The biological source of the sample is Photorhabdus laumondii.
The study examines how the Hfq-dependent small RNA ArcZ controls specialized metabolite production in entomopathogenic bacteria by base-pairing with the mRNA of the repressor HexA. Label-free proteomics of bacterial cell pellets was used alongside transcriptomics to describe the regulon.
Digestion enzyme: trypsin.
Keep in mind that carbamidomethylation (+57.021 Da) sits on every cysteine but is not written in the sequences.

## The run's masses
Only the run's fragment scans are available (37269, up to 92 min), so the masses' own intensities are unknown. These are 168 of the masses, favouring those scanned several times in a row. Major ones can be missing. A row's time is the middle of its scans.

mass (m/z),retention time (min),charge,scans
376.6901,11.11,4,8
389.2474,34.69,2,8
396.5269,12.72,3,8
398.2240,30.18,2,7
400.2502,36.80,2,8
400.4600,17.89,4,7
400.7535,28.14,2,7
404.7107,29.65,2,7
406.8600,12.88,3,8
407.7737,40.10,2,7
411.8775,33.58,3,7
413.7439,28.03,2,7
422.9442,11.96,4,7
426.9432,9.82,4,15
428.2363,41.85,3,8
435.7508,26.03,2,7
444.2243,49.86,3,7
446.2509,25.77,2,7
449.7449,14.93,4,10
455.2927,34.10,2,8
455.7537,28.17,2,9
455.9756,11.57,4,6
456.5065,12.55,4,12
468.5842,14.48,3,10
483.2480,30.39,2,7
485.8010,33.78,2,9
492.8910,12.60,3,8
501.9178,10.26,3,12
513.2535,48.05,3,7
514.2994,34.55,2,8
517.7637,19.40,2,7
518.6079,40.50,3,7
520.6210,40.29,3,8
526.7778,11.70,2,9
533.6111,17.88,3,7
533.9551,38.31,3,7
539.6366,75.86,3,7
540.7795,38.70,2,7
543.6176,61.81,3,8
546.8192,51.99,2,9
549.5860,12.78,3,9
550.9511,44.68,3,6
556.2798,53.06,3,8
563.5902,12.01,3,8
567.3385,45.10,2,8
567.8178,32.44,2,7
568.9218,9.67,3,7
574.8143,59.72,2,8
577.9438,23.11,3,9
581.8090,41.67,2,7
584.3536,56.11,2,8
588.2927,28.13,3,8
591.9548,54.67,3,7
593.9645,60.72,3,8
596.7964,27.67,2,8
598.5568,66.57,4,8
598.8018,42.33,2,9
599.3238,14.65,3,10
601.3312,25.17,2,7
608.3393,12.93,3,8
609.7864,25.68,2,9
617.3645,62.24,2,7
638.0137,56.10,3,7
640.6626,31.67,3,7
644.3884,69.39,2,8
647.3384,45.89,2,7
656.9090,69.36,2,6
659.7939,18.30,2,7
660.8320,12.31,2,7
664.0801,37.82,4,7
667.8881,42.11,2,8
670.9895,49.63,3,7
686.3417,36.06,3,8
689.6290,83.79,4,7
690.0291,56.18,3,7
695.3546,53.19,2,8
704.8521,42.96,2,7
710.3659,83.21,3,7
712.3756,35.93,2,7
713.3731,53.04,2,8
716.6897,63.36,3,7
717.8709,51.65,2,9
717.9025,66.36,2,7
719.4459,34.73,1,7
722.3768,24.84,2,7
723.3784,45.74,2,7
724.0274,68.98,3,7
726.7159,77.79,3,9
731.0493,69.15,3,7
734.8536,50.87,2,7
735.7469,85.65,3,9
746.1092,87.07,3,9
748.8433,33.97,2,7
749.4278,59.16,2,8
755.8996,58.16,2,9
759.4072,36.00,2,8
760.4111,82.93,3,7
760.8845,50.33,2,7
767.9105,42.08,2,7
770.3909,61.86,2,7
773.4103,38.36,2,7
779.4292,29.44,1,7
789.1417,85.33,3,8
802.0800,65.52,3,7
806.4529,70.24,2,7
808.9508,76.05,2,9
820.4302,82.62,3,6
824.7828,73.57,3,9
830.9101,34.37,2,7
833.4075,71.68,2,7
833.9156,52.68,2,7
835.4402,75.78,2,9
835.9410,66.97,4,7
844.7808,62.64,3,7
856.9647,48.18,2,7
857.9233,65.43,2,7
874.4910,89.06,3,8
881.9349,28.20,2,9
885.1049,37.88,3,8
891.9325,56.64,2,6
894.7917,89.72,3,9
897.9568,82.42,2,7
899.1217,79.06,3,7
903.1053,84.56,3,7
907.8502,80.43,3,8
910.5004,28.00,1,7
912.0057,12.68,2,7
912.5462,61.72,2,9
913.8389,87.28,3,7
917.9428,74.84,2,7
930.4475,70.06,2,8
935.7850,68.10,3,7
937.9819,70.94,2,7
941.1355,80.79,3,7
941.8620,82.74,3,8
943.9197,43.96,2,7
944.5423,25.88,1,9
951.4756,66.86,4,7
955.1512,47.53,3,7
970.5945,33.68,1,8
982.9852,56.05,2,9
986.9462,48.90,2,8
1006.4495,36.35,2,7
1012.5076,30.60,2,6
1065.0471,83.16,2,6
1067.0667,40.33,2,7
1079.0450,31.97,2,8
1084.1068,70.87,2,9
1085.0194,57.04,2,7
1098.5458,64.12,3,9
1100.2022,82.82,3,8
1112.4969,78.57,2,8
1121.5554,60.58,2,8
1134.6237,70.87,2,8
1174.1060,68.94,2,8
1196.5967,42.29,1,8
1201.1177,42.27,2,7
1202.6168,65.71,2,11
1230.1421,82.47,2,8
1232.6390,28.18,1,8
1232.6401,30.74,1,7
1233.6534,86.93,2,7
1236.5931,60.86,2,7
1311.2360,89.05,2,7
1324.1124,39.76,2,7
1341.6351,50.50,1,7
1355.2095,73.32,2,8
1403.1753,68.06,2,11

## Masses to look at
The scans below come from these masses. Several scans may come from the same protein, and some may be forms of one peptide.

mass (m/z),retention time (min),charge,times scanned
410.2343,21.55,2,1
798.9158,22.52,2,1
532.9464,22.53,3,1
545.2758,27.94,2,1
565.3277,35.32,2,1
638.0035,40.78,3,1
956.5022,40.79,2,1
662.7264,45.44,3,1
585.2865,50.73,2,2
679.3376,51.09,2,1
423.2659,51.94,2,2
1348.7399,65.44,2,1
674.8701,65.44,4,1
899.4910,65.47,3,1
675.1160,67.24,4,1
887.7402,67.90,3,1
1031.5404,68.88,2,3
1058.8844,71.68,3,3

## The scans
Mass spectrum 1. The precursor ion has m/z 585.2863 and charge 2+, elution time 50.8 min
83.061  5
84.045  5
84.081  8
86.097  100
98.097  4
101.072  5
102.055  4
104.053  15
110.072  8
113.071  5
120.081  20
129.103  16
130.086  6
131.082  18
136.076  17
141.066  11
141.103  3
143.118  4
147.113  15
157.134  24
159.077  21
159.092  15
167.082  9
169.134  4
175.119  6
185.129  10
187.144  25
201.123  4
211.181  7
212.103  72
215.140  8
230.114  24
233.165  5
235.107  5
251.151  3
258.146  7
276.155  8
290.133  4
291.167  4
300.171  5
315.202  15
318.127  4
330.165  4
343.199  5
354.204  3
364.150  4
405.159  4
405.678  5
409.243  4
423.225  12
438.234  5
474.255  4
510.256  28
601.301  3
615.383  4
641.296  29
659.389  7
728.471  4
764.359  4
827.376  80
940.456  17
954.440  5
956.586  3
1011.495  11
Rank 1: ASAIWMSFEK
Conf.: 99%
Protein: Signal peptidase I (lepB, A0A6L9JRV7)
Assigned peaks: 84.05 imm(E-H2O), 84.08 imm(K-NH3), 86.10 imm(L/I), 102.06 imm(E), 104.05 imm(M), 120.08 imm(F), 129.10 y1-H2O, 130.09 y1-NH3, 131.08 a2, 141.07 b2-H2O, 147.11 y1, 157.13 internal AI-CO, 159.08 b2, 159.09 imm(W), 185.13 internal AI, 212.10 b3-H2O, 230.11 b3, 235.11 internal SF, 258.15 y2-H2O, 276.16 y2, 290.13 internal WM-CO, 300.17 internal IW, 315.20 a4, 318.13 internal WM, 343.20 b4, 364.15 internal SFE, 405.16 internal WMS, 405.68 y6-NH3(2+), 423.23 y3, 510.26 y4, 641.30 y5, 827.38 y6, 940.46 y7, 1011.50 y8
Probably co-isolated: LTDILAVGLQK, charge 2, m/z 585.86; its peaks: 215.14 b2, 330.17 b3, 615.38 y6, 728.47 y7, 956.59 y9

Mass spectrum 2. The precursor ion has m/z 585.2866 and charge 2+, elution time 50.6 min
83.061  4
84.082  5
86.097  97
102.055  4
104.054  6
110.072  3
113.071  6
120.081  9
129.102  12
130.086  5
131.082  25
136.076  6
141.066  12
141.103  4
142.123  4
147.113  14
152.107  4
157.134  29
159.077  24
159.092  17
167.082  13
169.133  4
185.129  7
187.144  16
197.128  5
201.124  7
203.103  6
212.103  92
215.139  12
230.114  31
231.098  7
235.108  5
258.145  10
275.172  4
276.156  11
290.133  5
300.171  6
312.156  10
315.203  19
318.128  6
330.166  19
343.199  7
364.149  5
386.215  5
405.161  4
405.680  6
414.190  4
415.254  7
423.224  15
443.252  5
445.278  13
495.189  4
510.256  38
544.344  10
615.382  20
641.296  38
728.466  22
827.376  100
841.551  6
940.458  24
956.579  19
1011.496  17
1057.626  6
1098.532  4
The same precursor as scan 1 and at about the same time. Shared peaks include scan 1's y1, y2, y3, y4, y5, y6, y7 and y8.
Rank 1: ASAIWMSFEK
Conf.: 99%
Protein: Signal peptidase I (lepB, A0A6L9JRV7)
Assigned peaks: 84.08 imm(K-NH3), 86.10 imm(L/I), 102.06 imm(E), 104.05 imm(M), 120.08 imm(F), 129.10 y1-H2O, 130.09 y1-NH3, 131.08 a2, 141.07 b2-H2O, 147.11 y1, 157.13 internal AI-CO, 159.08 b2, 159.09 imm(W), 185.13 internal AI, 212.10 b3-H2O, 230.11 b3, 235.11 internal SF, 258.15 y2-H2O, 276.16 y2, 290.13 internal WM-CO, 300.17 internal IW, 315.20 a4, 318.13 internal WM, 343.20 b4, 364.15 internal SFE, 405.16 internal WMS, 405.68 y6-NH3(2+), 414.19 y6(2+), 423.22 y3, 495.19 internal MSFE, 510.26 y4, 641.30 y5, 827.38 y6, 940.46 y7, 1011.50 y8, 1098.53 y9
Probably co-isolated: LTDILAVGLQK, charge 2, m/z 585.86; its peaks: 215.14 b2, 275.17 y2, 330.17 b3, 443.25 b4, 445.28 y4, 544.34 y5, 615.38 y6, 728.47 y7, 841.55 y8, 956.58 y9, 1057.63 y10

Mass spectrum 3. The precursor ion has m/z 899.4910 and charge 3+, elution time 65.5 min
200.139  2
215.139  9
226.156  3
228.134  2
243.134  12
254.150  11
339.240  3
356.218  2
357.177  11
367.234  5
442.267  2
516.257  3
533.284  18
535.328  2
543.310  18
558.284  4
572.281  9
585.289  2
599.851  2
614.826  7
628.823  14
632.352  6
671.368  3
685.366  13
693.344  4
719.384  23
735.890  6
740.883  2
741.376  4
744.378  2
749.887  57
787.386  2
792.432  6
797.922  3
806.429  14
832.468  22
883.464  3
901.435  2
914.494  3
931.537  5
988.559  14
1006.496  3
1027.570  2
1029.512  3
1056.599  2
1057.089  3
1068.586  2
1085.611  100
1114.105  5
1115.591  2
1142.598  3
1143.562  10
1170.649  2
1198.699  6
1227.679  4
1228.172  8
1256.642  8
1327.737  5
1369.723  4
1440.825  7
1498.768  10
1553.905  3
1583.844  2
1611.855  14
Rank 1: IENLDAVNHHILEIPGVLSVPNFR
Conf.: 99%
Protein: Signal peptidase I (lepB, A0A6L9JRV7)
Assigned peaks: 200.14 internal NL-CO, 215.14 a2, 228.13 internal NL, 243.13 b2, 254.15 internal PGV, 356.22 internal ILE, 357.18 b3, 367.23 internal IPGV, 516.26 y4-NH3, 533.28 y4, 543.31 y10(2+), 572.28 b10(2+), 585.29 b5, 599.85 y11(2+), 628.82 b11(2+), 632.35 y5, 685.37 b12(2+), 719.38 y6, 740.88 b13-H2O(2+), 741.38 b13-NH3(2+), 749.89 b13(2+), 797.92 b14-NH3(2+), 806.43 b14(2+), 832.47 y7, 883.46 b16(2+), 931.54 y8, 988.56 y9, 1006.50 b9, 1056.60 y19(2+), 1057.09 y19(2+) M+1, 1068.59 y10-NH3, 1085.61 y10, 1114.11 y20(2+), 1143.56 b10, 1170.65 y21(2+), 1198.70 y11, 1256.64 b11, 1327.74 y12, 1369.72 b12, 1440.83 y13, 1498.77 b13, 1553.91 y14, 1583.84 a14, 1611.86 b14

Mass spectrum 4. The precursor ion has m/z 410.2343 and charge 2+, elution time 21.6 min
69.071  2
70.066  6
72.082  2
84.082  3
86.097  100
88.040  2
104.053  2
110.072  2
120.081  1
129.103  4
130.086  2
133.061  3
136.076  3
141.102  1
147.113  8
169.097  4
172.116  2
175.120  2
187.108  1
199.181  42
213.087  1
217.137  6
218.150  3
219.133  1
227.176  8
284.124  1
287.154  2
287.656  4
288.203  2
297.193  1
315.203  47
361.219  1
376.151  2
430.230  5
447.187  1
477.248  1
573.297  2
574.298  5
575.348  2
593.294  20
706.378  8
Rank 1: IIYDPAK
Conf.: 99%
Protein: Signal peptidase I (lepB, A0A6L9JRV7)
Assigned peaks: 70.07 imm(P), 84.08 imm(K-NH3), 86.10 imm(L/I), 88.04 imm(D), 129.10 y1-H2O, 130.09 y1-NH3, 136.08 imm(Y), 141.10 internal PA-CO, 147.11 y1, 169.10 internal PA, 199.18 a2, 213.09 internal DP, 218.15 y2, 227.18 b2, 284.12 internal DPA, 297.19 y3-H2O, 315.20 y3, 376.15 internal YDP, 430.23 y4, 447.19 internal YDPA, 593.29 y5, 706.38 y6

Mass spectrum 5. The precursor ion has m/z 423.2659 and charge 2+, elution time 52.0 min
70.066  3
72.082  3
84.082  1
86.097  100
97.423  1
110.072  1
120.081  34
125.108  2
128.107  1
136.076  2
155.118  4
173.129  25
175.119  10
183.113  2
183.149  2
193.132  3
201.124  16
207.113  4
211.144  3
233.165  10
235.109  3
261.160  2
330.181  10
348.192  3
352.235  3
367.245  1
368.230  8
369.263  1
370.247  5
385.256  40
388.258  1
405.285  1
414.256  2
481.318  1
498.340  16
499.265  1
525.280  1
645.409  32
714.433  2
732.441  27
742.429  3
Rank 1: LSFLPIR
Conf.: 99%
Protein: Amino acid carrier protein (GPY51_05680, A0A6L9JNS4)
Assigned peaks: 70.07 imm(P), 86.10 imm(L/I), 120.08 imm(F), 173.13 a2, 175.12 y1, 183.11 b2-H2O, 183.15 internal LP-CO, 201.12 b2, 207.11 internal SF-CO, 211.14 internal LP, 233.17 internal FL-CO, 235.11 internal SF, 261.16 internal FL, 330.18 b3-H2O, 348.19 b3, 367.25 y3-H2O, 368.23 y3-NH3, 385.26 y3, 481.32 y4-NH3, 498.34 y4, 645.41 y5, 714.43 y6-H2O, 732.44 y6

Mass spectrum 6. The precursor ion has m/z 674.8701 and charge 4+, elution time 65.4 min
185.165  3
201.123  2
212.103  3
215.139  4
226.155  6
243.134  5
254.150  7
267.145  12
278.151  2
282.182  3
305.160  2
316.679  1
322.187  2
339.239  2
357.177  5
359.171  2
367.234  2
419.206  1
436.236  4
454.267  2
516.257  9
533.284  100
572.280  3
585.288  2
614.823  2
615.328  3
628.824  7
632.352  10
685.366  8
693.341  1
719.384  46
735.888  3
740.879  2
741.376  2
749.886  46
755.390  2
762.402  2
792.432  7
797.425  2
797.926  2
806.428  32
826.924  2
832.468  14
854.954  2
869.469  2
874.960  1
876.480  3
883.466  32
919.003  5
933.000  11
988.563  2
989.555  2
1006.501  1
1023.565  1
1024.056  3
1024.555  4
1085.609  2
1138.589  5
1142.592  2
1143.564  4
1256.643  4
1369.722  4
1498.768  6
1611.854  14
Same neutral mass as scan 3, in a different charge state and at about the same time. Recurring here: scan 3's b14(2+), b16(2+), y4, y5, y6, y7, y9 and y10.
Rank 1: IENLDAVNHHILEIPGVLSVPNFR
Conf.: 99%
Protein: Signal peptidase I (lepB, A0A6L9JRV7)
Assigned peaks: 201.12 internal LS, 212.10 internal PN, 215.14 a2, 243.13 b2, 254.15 internal PGV, 267.15 y4(2+), 305.16 y2-NH3, 316.68 y5(2+), 322.19 y2, 357.18 b3, 359.17 internal PNF, 367.23 internal IPGV, 419.21 y3-NH3, 454.27 internal PGVLS, 516.26 y4-NH3, 533.28 y4, 572.28 b10(2+), 585.29 b5, 615.33 y5-NH3, 628.82 b11(2+), 632.35 y5, 685.37 b12(2+), 719.38 y6, 740.88 b13-H2O(2+), 741.38 b13-NH3(2+), 749.89 b13(2+), 755.39 b7, 792.43 b22(3+), 797.43 b14-H2O(2+), 797.93 b14-H2O(2+) M+1, 806.43 b14(2+), 832.47 y7, 854.95 b15(2+), 874.96 b16-NH3(2+), 883.47 b16(2+), 933.00 b17(2+), 988.56 y9, 989.56 y9 M+1, 1006.50 b9, 1024.06 b19-H2O(2+), 1024.56 b19-H2O(2+) M+1, 1085.61 y10, 1143.56 b10, 1256.64 b11, 1369.72 b12, 1498.77 b13, 1611.85 b14

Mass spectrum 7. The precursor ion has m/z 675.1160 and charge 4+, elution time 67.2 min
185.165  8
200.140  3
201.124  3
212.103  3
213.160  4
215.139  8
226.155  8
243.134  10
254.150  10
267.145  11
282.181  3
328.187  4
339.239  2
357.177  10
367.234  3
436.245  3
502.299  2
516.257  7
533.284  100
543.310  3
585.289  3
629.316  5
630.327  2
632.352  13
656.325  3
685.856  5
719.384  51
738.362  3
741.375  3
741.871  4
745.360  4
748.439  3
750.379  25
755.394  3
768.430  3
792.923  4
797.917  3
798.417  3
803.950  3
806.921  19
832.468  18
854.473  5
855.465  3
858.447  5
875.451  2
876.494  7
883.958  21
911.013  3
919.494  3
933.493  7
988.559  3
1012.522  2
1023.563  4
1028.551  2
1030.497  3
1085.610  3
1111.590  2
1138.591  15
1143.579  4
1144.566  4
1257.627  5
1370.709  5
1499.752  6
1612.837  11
Against scan 6, this peptide measures about 0.98 Da heavier. Shared peaks include scan 6's b7, y4, y4(2+), y5, y6, y7, y9 and y10. Shifted by that mass, divided by the ion's charge: scan 6's b11 to 1257.63, b11(2+) to 629.32, b12 to 1370.71, b12(2+) to 685.86, b13 to 1499.75.
Rank 1: IENLDAVN[+0.9840]HHILEIPGVLSVPNFR
Conf.: 90%
Protein: Signal peptidase I (lepB, A0A6L9JRV7)
Assigned peaks: 185.17 internal VL-CO, 201.12 internal LS, 212.10 internal PN, 213.16 internal VL, 215.14 a2, 243.13 b2, 254.15 internal PGV, 267.15 y4(2+), 357.18 b3, 367.23 internal IPGV, 516.26 y4-NH3, 533.28 y4, 543.31 y10(2+), 585.29 b5, 629.32 b11(2+), 632.35 y5, 656.33 b6, 685.86 b12(2+), 719.38 y6, 738.36 b7-NH3, 741.38 b13-H2O(2+), 741.87 b13-NH3(2+), 750.38 b13(2+), 755.39 b7, 797.92 b14-H2O(2+), 798.42 b14-H2O(2+) M+1, 806.92 b14(2+), 832.47 y7, 875.45 b16-NH3(2+), 883.96 b16(2+), 933.49 b17(2+), 988.56 y9, 1085.61 y10, 1257.63 b11, 1370.71 b12, 1499.75 b13, 1612.84 b14

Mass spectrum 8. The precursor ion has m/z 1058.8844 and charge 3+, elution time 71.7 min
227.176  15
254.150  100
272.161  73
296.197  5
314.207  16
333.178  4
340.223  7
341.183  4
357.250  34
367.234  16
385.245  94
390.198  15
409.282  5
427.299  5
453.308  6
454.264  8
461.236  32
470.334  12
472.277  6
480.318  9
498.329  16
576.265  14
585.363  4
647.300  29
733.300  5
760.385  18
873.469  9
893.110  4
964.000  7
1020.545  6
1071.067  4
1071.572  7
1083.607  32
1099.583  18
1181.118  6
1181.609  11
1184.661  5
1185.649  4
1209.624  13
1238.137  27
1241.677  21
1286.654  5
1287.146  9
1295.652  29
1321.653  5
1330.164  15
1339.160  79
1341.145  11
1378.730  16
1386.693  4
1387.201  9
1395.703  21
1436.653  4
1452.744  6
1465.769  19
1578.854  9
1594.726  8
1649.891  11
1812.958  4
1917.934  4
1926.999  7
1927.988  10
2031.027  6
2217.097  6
Rank 1: none found

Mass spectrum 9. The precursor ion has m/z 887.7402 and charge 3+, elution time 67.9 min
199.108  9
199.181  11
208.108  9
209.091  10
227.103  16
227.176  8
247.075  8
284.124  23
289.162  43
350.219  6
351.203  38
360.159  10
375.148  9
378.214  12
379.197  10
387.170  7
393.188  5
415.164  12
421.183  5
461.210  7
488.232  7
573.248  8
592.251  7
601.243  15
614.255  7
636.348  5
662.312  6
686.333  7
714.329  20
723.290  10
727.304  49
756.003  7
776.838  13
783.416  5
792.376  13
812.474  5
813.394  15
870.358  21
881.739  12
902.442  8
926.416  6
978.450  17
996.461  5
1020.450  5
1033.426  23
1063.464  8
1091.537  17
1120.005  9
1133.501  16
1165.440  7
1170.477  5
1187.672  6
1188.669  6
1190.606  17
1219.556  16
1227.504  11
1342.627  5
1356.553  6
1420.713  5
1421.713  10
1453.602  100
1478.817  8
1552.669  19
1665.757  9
Rank 1: QPGLPEGMWIVPEGHYFMMGDNR
Conf.: 99%
Protein: Signal peptidase I (lepB, A0A6L9JRV7)
Assigned peaks: 199.11 internal PE-CO, 208.11 b2-H2O, 209.09 b2-NH3, 227.10 internal PE, 284.12 internal PEG, 289.16 y2, 375.15 internal GMW, 378.21 b4-H2O, 379.20 b4-NH3, 415.16 internal PEGM, 421.18 internal PEGH, 461.21 y4, 488.23 internal GMWI, 592.25 y5, 601.24 internal PEGMW, 614.26 y10(2+), 662.31 b7-NH3, 714.33 internal PEGMWI, 723.29 y6, 727.30 y12(2+), 776.84 y13(2+), 792.38 b8-H2O, 870.36 y7, 881.74 p-H2O(3+), 926.42 y15(2+), 978.45 b9-H2O, 996.46 b9, 1020.45 y17(2+), 1033.43 y8, 1091.54 b10-H2O, 1133.50 y19(2+), 1170.48 y9, 1190.61 b11-H2O, 1227.50 y10, 1356.55 y11, 1453.60 y12, 1552.67 y13, 1665.76 y14

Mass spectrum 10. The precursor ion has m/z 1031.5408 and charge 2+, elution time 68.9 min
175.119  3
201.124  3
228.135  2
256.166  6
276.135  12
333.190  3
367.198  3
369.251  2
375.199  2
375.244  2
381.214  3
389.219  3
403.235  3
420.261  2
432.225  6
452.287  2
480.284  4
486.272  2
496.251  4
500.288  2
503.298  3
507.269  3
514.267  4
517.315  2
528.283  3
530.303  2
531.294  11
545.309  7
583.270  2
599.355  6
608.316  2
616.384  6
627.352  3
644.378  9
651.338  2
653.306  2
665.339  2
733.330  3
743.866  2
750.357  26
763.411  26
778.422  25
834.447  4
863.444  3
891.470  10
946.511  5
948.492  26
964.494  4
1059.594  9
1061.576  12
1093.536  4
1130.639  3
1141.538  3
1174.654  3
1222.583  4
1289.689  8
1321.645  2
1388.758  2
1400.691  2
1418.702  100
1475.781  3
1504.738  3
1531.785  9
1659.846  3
Rank 1: VGVFQIPVEETLPPYSMR
Conf.: 99%
Protein: Signal peptidase I (lepB, A0A6L9JRV7)
Assigned peaks: 175.12 y1, 256.17 b3, 276.14 internal FQ, 375.20 internal VFQ, 375.24 a4, 389.22 internal FQI, 403.24 b4, 432.23 internal GVFQ, 486.27 internal FQIP, 503.30 a5, 514.27 b5-NH3, 531.29 b5, 616.38 a6, 627.35 b6-NH3, 644.38 b6, 653.31 y5, 733.33 y6-NH3, 750.36 y6, 863.44 y7, 964.49 y8, 1093.54 y9, 1222.58 y10, 1321.65 y11, 1400.69 y12-H2O, 1418.70 y12, 1531.79 y13, 1659.85 y14
Probably co-isolated: HAAQVTGLPAIADDSGLSVDILGGAPGIYSAR, charge 3, m/z 1031.54; its peaks: 333.19 y3, 496.25 y4, 507.27 b5, 608.32 b6, 665.34 b7, 763.41 y7, 778.42 b8, 834.45 y8, 891.47 y9, 946.51 b10, 948.49 y10, 1059.59 b11, 1061.58 y11, 1130.64 b12, 1174.65 y12, 1289.69 y13, 1388.76 y14, 1475.78 y15, 1504.74 b16

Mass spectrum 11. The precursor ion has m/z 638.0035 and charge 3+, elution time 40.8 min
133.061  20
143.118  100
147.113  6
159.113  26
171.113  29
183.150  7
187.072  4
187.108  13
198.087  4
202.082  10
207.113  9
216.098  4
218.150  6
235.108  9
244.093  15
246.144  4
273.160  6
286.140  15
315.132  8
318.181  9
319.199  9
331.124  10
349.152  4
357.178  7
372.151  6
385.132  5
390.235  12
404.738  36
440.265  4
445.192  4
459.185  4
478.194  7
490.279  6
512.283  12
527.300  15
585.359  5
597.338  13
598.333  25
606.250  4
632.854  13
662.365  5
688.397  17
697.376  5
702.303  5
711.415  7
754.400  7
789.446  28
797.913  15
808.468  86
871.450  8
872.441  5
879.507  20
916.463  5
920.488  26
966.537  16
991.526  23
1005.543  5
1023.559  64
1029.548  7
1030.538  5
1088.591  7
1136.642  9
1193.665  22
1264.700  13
Rank 1: GIFSNEAGLGSAPIAHATAK
Conf.: 99%
Protein: Amino acid carrier protein (GPY51_05680, A0A6L9JNS4)
Assigned peaks: 143.12 a2, 147.11 y1, 171.11 b2, 187.11 y4-NH3(2+), 198.09 internal GSA-H2O, 202.08 internal SN, 207.11 internal FS-CO, 216.10 internal GSA, 218.15 y2, 235.11 internal FS, 244.09 internal NE, 315.13 internal NEA, 318.18 b3, 319.20 y3, 331.12 internal SNE, 349.15 internal FSN, 372.15 internal NEAG, 390.24 y4, 404.74 y8(2+), 478.19 internal FSNE, 490.28 internal PIAHA, 512.28 y11(2+), 597.34 y13(2+), 598.33 y6, 632.85 y14(2+), 697.38 y15(2+), 702.30 b7-NH3, 711.42 y7, 754.40 y16(2+), 797.91 y17(2+), 808.47 y8, 871.45 y18(2+), 879.51 y9, 966.54 y10, 1005.54 y11-H2O, 1023.56 y11, 1136.64 y12, 1193.67 y13, 1264.70 y14

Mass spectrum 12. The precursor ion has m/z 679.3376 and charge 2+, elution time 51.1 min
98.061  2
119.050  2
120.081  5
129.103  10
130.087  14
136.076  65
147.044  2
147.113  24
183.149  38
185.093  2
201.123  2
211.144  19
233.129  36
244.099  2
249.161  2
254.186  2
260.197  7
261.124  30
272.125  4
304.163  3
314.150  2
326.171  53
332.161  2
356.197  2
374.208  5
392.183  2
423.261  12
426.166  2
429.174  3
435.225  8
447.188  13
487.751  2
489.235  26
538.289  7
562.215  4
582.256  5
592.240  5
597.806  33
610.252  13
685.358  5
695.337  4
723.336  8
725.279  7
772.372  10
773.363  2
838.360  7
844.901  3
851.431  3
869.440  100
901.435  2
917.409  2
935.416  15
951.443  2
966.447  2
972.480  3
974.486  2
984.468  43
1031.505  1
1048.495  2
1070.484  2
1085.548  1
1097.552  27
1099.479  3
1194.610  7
Rank 1: YPLDPSFDYIK
Conf.: 99%
Protein: Signal peptidase I (lepB, A0A6L9JRV7)
Assigned peaks: 120.08 imm(F), 129.10 y1-H2O, 130.09 y1-NH3, 136.08 imm(Y), 147.11 y1, 183.15 internal PL-CO, 185.09 internal PS, 211.14 internal PL, 233.13 a2, 260.20 y2, 261.12 b2, 314.15 internal PSF-H2O, 326.17 internal PLD, 332.16 internal PSF, 356.20 b3-H2O, 374.21 b3, 392.18 internal DYI, 423.26 y3, 426.17 internal FDY, 435.23 y7(2+), 447.19 internal DPSF, 489.24 b4, 538.29 y4, 597.81 y10(2+), 610.25 internal PSFDY, 685.36 y5, 723.34 internal PSFDYI, 851.43 y7-H2O, 869.44 y7, 917.41 b8-H2O, 935.42 b8, 984.47 y8, 1097.55 y9, 1194.61 y10

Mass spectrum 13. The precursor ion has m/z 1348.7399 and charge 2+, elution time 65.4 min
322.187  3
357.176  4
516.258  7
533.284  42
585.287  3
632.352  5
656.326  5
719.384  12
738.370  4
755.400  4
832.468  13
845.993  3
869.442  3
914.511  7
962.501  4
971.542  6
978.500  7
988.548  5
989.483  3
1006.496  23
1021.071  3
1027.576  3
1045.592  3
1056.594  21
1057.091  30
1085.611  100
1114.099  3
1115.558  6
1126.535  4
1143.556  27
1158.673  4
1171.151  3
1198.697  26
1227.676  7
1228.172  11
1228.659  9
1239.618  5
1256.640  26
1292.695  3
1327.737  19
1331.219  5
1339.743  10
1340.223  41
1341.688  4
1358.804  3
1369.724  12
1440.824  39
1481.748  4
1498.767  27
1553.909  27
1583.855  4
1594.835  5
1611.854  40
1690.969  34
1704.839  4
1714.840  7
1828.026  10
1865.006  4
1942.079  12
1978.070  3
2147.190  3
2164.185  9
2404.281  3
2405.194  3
Same neutral mass as scan 6, at another charge and at about the same time. Recurring here: scan 6's b13, b14, y2, y4, y5, y6, y7 and y10.
Rank 1: IENLDAVNHHILEIPGVLSVPNFR
Conf.: 90%
Protein: Signal peptidase I (lepB, A0A6L9JRV7)
Assigned peaks: 322.19 y2, 357.18 b3, 516.26 y4-NH3, 533.28 y4, 585.29 b5, 632.35 y5, 656.33 b6, 719.38 y6, 738.37 b7-NH3, 755.40 b7, 832.47 y7, 845.99 y15(2+), 869.44 b8, 914.51 y16(2+), 971.54 y17(2+), 978.50 a9, 1006.50 b9, 1021.07 y18(2+), 1056.59 y19(2+), 1057.09 y19(2+) M+1, 1085.61 y10, 1114.10 y20(2+), 1115.56 a10, 1126.54 b10-NH3, 1143.56 b10, 1198.70 y11, 1227.68 y22(2+), 1228.17 y22(2+) M+1, 1228.66 a11, 1239.62 b11-NH3, 1256.64 b11, 1327.74 y12, 1340.22 p-NH3(2+), 1369.72 b12, 1440.82 y13, 1481.75 b13-NH3, 1498.77 b13, 1553.91 y14, 1583.86 a14, 1594.84 b14-NH3, 1611.85 b14, 1690.97 y15, 1828.03 y16, 1865.01 b17, 1942.08 y17, 1978.07 b18, 2164.19 b20

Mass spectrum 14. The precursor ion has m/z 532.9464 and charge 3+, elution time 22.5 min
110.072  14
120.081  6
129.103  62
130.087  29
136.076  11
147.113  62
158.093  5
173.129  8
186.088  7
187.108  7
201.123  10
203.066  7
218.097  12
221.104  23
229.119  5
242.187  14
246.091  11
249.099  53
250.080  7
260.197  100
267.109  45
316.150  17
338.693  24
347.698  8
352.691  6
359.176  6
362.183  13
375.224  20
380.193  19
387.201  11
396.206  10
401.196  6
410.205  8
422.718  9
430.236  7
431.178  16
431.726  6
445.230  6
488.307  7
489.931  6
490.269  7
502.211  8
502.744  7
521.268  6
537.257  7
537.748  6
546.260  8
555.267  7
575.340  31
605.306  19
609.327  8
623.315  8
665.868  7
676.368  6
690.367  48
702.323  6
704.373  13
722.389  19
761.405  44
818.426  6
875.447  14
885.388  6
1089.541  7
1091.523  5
Rank 1: EHIKDVNADSIDIK
Conf.: 99%
Protein: Amino acid carrier protein (GPY51_05680, A0A6L9JNS4)
Assigned peaks: 110.07 imm(H), 129.10 y1-H2O, 130.09 y1-NH3, 147.11 y1, 158.09 internal NA-CO, 173.13 internal SI-CO, 186.09 internal NA, 201.12 internal SI, 203.07 internal DS, 229.12 internal ID, 242.19 y2-H2O, 249.10 b2-H2O, 260.20 y2, 267.11 b2, 316.15 internal DSI, 352.69 b6-H2O(2+), 362.18 b3-H2O, 375.22 y3, 380.19 b3, 410.21 b7-NH3(2+), 431.18 internal DSID, 445.23 b8-H2O(2+), 488.31 y4, 489.93 y13(3+), 490.27 y13(3+) M+1, 502.74 b9-H2O(2+), 546.26 b10-H2O(2+), 555.27 b10(2+), 575.34 y5, 605.31 b5-H2O, 609.33 y11(2+), 623.32 b5, 665.87 y12(2+), 690.37 y6, 704.37 b6-H2O, 722.39 b6, 761.41 y7, 875.45 y8, 1089.54 y10, 1091.52 b10-H2O

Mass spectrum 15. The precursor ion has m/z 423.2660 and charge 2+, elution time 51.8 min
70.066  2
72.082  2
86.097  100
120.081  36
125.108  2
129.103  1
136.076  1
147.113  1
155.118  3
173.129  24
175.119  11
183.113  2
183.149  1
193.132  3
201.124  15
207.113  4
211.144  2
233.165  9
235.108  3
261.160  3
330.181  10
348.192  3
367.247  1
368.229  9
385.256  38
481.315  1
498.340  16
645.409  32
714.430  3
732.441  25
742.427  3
Same precursor as scan 5 and at about the same time. The peaks in common include that scan's b2, b3, y1, y3, y4, y5 and y6.
Rank 1: LSFLPIR
Conf.: 99%
Protein: Amino acid carrier protein (GPY51_05680, A0A6L9JNS4)
Assigned peaks: 70.07 imm(P), 86.10 imm(L/I), 120.08 imm(F), 173.13 a2, 175.12 y1, 183.11 b2-H2O, 183.15 internal LP-CO, 201.12 b2, 207.11 internal SF-CO, 211.14 internal LP, 233.17 internal FL-CO, 235.11 internal SF, 261.16 internal FL, 330.18 b3-H2O, 348.19 b3, 367.25 y3-H2O, 368.23 y3-NH3, 385.26 y3, 481.32 y4-NH3, 498.34 y4, 645.41 y5, 714.43 y6-H2O, 732.44 y6

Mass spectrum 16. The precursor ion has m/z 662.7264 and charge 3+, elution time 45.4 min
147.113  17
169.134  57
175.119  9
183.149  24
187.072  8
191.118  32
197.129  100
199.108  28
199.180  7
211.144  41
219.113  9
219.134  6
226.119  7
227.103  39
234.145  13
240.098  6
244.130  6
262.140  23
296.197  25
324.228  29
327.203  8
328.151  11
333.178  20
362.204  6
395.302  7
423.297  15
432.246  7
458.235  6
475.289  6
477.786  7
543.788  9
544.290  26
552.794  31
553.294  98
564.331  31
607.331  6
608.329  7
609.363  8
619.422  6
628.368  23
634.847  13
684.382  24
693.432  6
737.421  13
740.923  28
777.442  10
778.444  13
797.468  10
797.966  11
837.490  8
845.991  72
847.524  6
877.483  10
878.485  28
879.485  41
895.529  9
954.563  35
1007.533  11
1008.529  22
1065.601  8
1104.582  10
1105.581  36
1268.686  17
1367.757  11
Rank 1: no confident match

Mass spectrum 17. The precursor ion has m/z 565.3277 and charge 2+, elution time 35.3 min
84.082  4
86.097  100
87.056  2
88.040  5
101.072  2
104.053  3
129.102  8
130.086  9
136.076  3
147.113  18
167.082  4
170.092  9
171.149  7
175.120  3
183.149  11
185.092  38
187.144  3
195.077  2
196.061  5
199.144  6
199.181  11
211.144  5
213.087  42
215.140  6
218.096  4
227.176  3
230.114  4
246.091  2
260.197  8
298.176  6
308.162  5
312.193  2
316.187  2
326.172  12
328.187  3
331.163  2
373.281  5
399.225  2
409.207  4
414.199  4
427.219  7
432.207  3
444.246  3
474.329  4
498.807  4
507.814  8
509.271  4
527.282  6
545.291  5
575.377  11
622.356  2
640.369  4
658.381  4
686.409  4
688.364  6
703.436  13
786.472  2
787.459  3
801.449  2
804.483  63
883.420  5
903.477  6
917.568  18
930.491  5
Rank 1: DPITQTTLIK
Conf.: 99%
Protein: Signal peptidase I (lepB, A0A6L9JRV7)
Assigned peaks: 84.08 imm(K-NH3), 86.10 imm(L/I), 88.04 a1, 101.07 imm(Q), 129.10 y1-H2O, 130.09 y1-NH3, 147.11 y1, 183.15 internal PI-CO, 185.09 a2, 187.14 internal IT-CO, 195.08 b2-H2O, 199.18 internal LI-CO, 211.14 internal PI, 213.09 b2, 215.14 internal IT, 227.18 internal LI, 230.11 internal TQ, 260.20 y2, 298.18 a3, 308.16 b3-H2O, 312.19 internal PIT, 316.19 internal TTL, 326.17 b3, 331.16 internal TQT, 373.28 y3, 399.23 a4, 409.21 b4-H2O, 427.22 b4, 432.21 internal TQTT, 444.25 internal ITQT, 474.33 y4, 498.81 y9-H2O(2+), 507.81 y9(2+), 575.38 y5, 686.41 y6-NH3, 703.44 y6, 786.47 y7-H2O, 787.46 y7-NH3, 804.48 y7, 917.57 y8

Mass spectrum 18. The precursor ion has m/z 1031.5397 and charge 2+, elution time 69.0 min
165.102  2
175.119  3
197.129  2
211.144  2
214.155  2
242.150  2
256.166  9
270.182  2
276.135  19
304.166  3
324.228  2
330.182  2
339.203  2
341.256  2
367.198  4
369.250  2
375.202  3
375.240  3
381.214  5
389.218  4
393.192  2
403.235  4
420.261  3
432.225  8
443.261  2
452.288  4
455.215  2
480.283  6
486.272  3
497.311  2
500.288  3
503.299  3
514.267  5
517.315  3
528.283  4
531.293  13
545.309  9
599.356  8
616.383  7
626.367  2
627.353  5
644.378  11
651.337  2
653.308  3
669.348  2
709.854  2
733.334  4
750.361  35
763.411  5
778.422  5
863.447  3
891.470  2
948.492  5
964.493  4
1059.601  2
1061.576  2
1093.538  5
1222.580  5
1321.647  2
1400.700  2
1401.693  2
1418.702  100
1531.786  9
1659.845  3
The same precursor as scan 10 and at about the same time. The peaks in common include that scan's y7, y8, y9, y10, y11, y12, y13 and y14.
Rank 1: VGVFQIPVEETLPPYSMR
Conf.: 99%
Protein: Signal peptidase I (lepB, A0A6L9JRV7)
Assigned peaks: 175.12 y1, 197.13 internal PV, 211.14 internal IP, 214.16 internal QI-CO, 242.15 internal QI, 256.17 b3, 276.14 internal FQ, 304.17 internal GVF, 339.20 internal QIP, 375.20 internal VFQ, 375.24 a4, 389.22 internal FQI, 393.19 y3, 403.24 b4, 432.23 internal GVFQ, 455.22 internal PVEE, 486.27 internal FQIP, 503.30 a5, 514.27 b5-NH3, 531.29 b5, 616.38 a6, 626.37 b6-H2O, 627.35 b6-NH3, 644.38 b6, 653.31 y5, 669.35 internal PVEETL, 709.85 y12(2+), 733.33 y6-NH3, 750.36 y6, 863.45 y7, 964.49 y8, 1093.54 y9, 1222.58 y10, 1321.65 y11, 1400.70 y12-H2O, 1401.69 y12-H2O M+1, 1418.70 y12, 1531.79 y13, 1659.85 y14
Probably co-isolated: HAAQVTGLPAIADDSGLSVDILGGAPGIYSAR, charge 3, m/z 1031.54; its peaks: 763.41 y7, 778.42 b8, 891.47 y9, 948.49 y10, 1059.60 b11, 1061.58 y11

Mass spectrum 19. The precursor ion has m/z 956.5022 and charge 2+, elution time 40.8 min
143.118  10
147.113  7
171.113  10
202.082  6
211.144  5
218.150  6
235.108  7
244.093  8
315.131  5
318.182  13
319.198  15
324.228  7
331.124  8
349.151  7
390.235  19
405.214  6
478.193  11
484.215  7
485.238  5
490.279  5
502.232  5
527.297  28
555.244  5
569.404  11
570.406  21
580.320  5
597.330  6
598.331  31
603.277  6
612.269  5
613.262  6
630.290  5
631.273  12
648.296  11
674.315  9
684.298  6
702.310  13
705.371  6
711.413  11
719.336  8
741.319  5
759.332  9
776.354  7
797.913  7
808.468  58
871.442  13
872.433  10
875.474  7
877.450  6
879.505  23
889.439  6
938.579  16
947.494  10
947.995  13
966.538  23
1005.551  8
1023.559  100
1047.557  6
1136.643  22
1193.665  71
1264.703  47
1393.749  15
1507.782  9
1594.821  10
Same neutral mass as scan 11, in a different charge state and at about the same time. Shared peaks include scan 11's y10, y11, y12, y13, y13(2+), y14, y17(2+) and y18(2+).
Rank 1: GIFSNEAGLGSAPIAHATAK
Conf.: 99%
Protein: Amino acid carrier protein (GPY51_05680, A0A6L9JNS4)
Assigned peaks: 143.12 a2, 147.11 y1, 171.11 b2, 202.08 internal SN, 211.14 internal PI, 218.15 y2, 235.11 internal FS, 244.09 internal NE, 315.13 internal NEA, 318.18 b3, 319.20 y3, 331.12 internal SNE, 349.15 internal FSN, 390.24 y4, 405.21 b4, 478.19 internal FSNE, 490.28 internal PIAHA, 502.23 b5-NH3, 527.30 y5, 580.32 y6-H2O, 597.33 y13(2+), 598.33 y6, 630.29 b6-H2O, 631.27 b6-NH3, 648.30 b6, 702.31 b7-NH3, 711.41 y7, 719.34 b7, 759.33 b8-NH3, 776.35 b8, 797.91 y17(2+), 808.47 y8, 871.44 y18(2+), 879.51 y9, 889.44 b9, 947.49 p-H2O(2+), 948.00 p-NH3(2+), 966.54 y10, 1005.55 y11-H2O, 1023.56 y11, 1136.64 y12, 1193.67 y13, 1264.70 y14, 1393.75 y15, 1507.78 y16, 1594.82 y17

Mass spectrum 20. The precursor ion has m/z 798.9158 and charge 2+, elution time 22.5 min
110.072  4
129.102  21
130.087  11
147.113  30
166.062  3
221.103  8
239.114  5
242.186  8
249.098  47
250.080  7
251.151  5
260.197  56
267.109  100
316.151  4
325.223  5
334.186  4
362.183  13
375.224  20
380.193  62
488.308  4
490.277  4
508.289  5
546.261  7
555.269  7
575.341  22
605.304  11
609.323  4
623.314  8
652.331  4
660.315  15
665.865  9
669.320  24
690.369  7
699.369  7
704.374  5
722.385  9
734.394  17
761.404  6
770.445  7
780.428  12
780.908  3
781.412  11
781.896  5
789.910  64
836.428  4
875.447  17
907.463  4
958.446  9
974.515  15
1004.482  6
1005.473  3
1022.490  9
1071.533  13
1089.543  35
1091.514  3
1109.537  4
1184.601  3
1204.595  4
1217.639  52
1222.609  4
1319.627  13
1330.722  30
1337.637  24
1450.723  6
Same neutral mass as scan 14, in a different charge state and at about the same time. Shared peaks include that scan's y4, y5, y6, y7, y8, y10, y11(2+) and y12(2+).
Rank 1: EHIKDVNADSIDIK
Conf.: 99%
Protein: Amino acid carrier protein (GPY51_05680, A0A6L9JNS4)
Assigned peaks: 110.07 imm(H), 129.10 y1-H2O, 130.09 y1-NH3, 147.11 y1, 239.11 a2, 242.19 y2-H2O, 249.10 b2-H2O, 251.15 internal HI, 260.20 y2, 267.11 b2, 316.15 internal DSI, 362.18 b3-H2O, 375.22 y3, 380.19 b3, 488.31 y4, 490.28 b4-H2O, 508.29 b4, 546.26 b10-H2O(2+), 555.27 b10(2+), 575.34 y5, 605.30 b5-H2O, 609.32 y11(2+), 623.31 b5, 660.32 b12-H2O(2+), 665.87 y12(2+), 669.32 b12(2+), 690.37 y6, 704.37 b6-H2O, 722.39 b6, 734.39 y13(2+), 761.40 y7, 789.91 p-H2O(2+), 836.43 b7, 875.45 y8, 907.46 b8, 974.52 y9, 1004.48 b9-H2O, 1005.47 b9-NH3, 1022.49 b9, 1071.53 y10-H2O, 1089.54 y10, 1091.51 b10-H2O, 1204.60 b11-H2O, 1217.64 y11, 1222.61 b11, 1319.63 b12-H2O, 1330.72 y12, 1337.64 b12, 1450.72 b13

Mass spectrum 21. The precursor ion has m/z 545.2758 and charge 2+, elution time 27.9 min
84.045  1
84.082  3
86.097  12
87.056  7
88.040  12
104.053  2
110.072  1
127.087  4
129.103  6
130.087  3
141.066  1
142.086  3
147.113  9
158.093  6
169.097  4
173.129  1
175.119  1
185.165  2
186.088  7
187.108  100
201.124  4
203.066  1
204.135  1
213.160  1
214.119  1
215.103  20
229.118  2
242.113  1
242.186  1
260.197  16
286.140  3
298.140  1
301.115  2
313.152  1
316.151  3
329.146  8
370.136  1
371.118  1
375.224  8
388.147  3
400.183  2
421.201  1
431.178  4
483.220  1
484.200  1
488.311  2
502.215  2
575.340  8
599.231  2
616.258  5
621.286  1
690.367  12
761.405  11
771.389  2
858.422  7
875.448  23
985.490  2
Against scan 20, this peptide measures about 507.28 Da lighter. The peaks in common include scan 20's y1, y2, y3, y4, y5, y6, y7 and y8. Shifted by that mass: that scan's b6 to 215.10 (b2 here), b7 to 329.15 (b3 here), b8 to 400.18 (b4 here).
Rank 1: DVNADSIDIK
Conf.: 99%
Protein: Amino acid carrier protein (GPY51_05680, A0A6L9JNS4)
Assigned peaks: 84.08 imm(K-NH3), 86.10 imm(L/I), 87.06 imm(N), 88.04 a1, 129.10 y1-H2O, 130.09 y1-NH3, 147.11 y1, 158.09 internal NA-CO, 173.13 internal SI-CO, 186.09 internal NA, 187.11 a2, 201.12 internal SI, 203.07 internal DS, 214.12 internal VN, 215.10 b2, 229.12 internal ID, 242.19 y2-H2O, 260.20 y2, 298.14 internal DSI-H2O, 301.12 internal NAD, 316.15 internal DSI, 329.15 b3, 375.22 y3, 388.15 internal NADS, 400.18 b4, 431.18 internal DSID, 488.31 y4, 575.34 y5, 690.37 y6, 761.41 y7, 858.42 y8-NH3, 875.45 y8

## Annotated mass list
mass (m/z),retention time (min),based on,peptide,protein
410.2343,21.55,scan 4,IIYDPAK,lepB
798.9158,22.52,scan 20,EHIKDVNADSIDIK,Amino acid carrier protein (A0A6L9JNS4)
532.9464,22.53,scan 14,EHIKDVNADSIDIK,Amino acid carrier protein (A0A6L9JNS4)
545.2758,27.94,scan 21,DVNADSIDIK,Amino acid carrier protein (A0A6L9JNS4)
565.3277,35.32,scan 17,DPITQTTLIK,lepB
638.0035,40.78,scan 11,GIFSNEAGLGSAPIAHATAK,Amino acid carrier protein (A0A6L9JNS4)
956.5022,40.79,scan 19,GIFSNEAGLGSAPIAHATAK,Amino acid carrier protein (A0A6L9JNS4)
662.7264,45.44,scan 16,unlabelled,-
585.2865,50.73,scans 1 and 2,ASAIWMSFEK,lepB
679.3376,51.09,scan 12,YPLDPSFDYIK,lepB
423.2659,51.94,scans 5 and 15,LSFLPIR,Amino acid carrier protein (A0A6L9JNS4)
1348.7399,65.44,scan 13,IENLDAVNHHILEIPGVLSVPNFR,lepB
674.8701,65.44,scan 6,IENLDAVNHHILEIPGVLSVPNFR,lepB
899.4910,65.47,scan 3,IENLDAVNHHILEIPGVLSVPNFR,lepB
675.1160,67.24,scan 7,IENLDAVN[+0.9840]HHILEIPGVLSVPNFR,lepB
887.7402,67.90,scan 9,QPGLPEGMWIVPEGHYFMMGDNR,lepB
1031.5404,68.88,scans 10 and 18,VGVFQIPVEETLPPYSMR,lepB
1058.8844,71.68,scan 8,unlabelled,-

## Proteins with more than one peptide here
- Scans 1, 2, 3, 4, 6, 7, 9, 10, 12, 13, 17 and 18: 7 peptides of Signal peptidase I (lepB, A0A6L9JRV7). These scans cover residues 113-122, 136-146, 156-162, 210-227, 232-278 and 299-308 of its 326 residues.
- Scans 5, 11, 14, 15, 19, 20 and 21: 4 peptides of Amino acid carrier protein (GPY51_05680, A0A6L9JNS4). These scans cover residues 35-41, 273-292 and 439-452 of its 455 residues.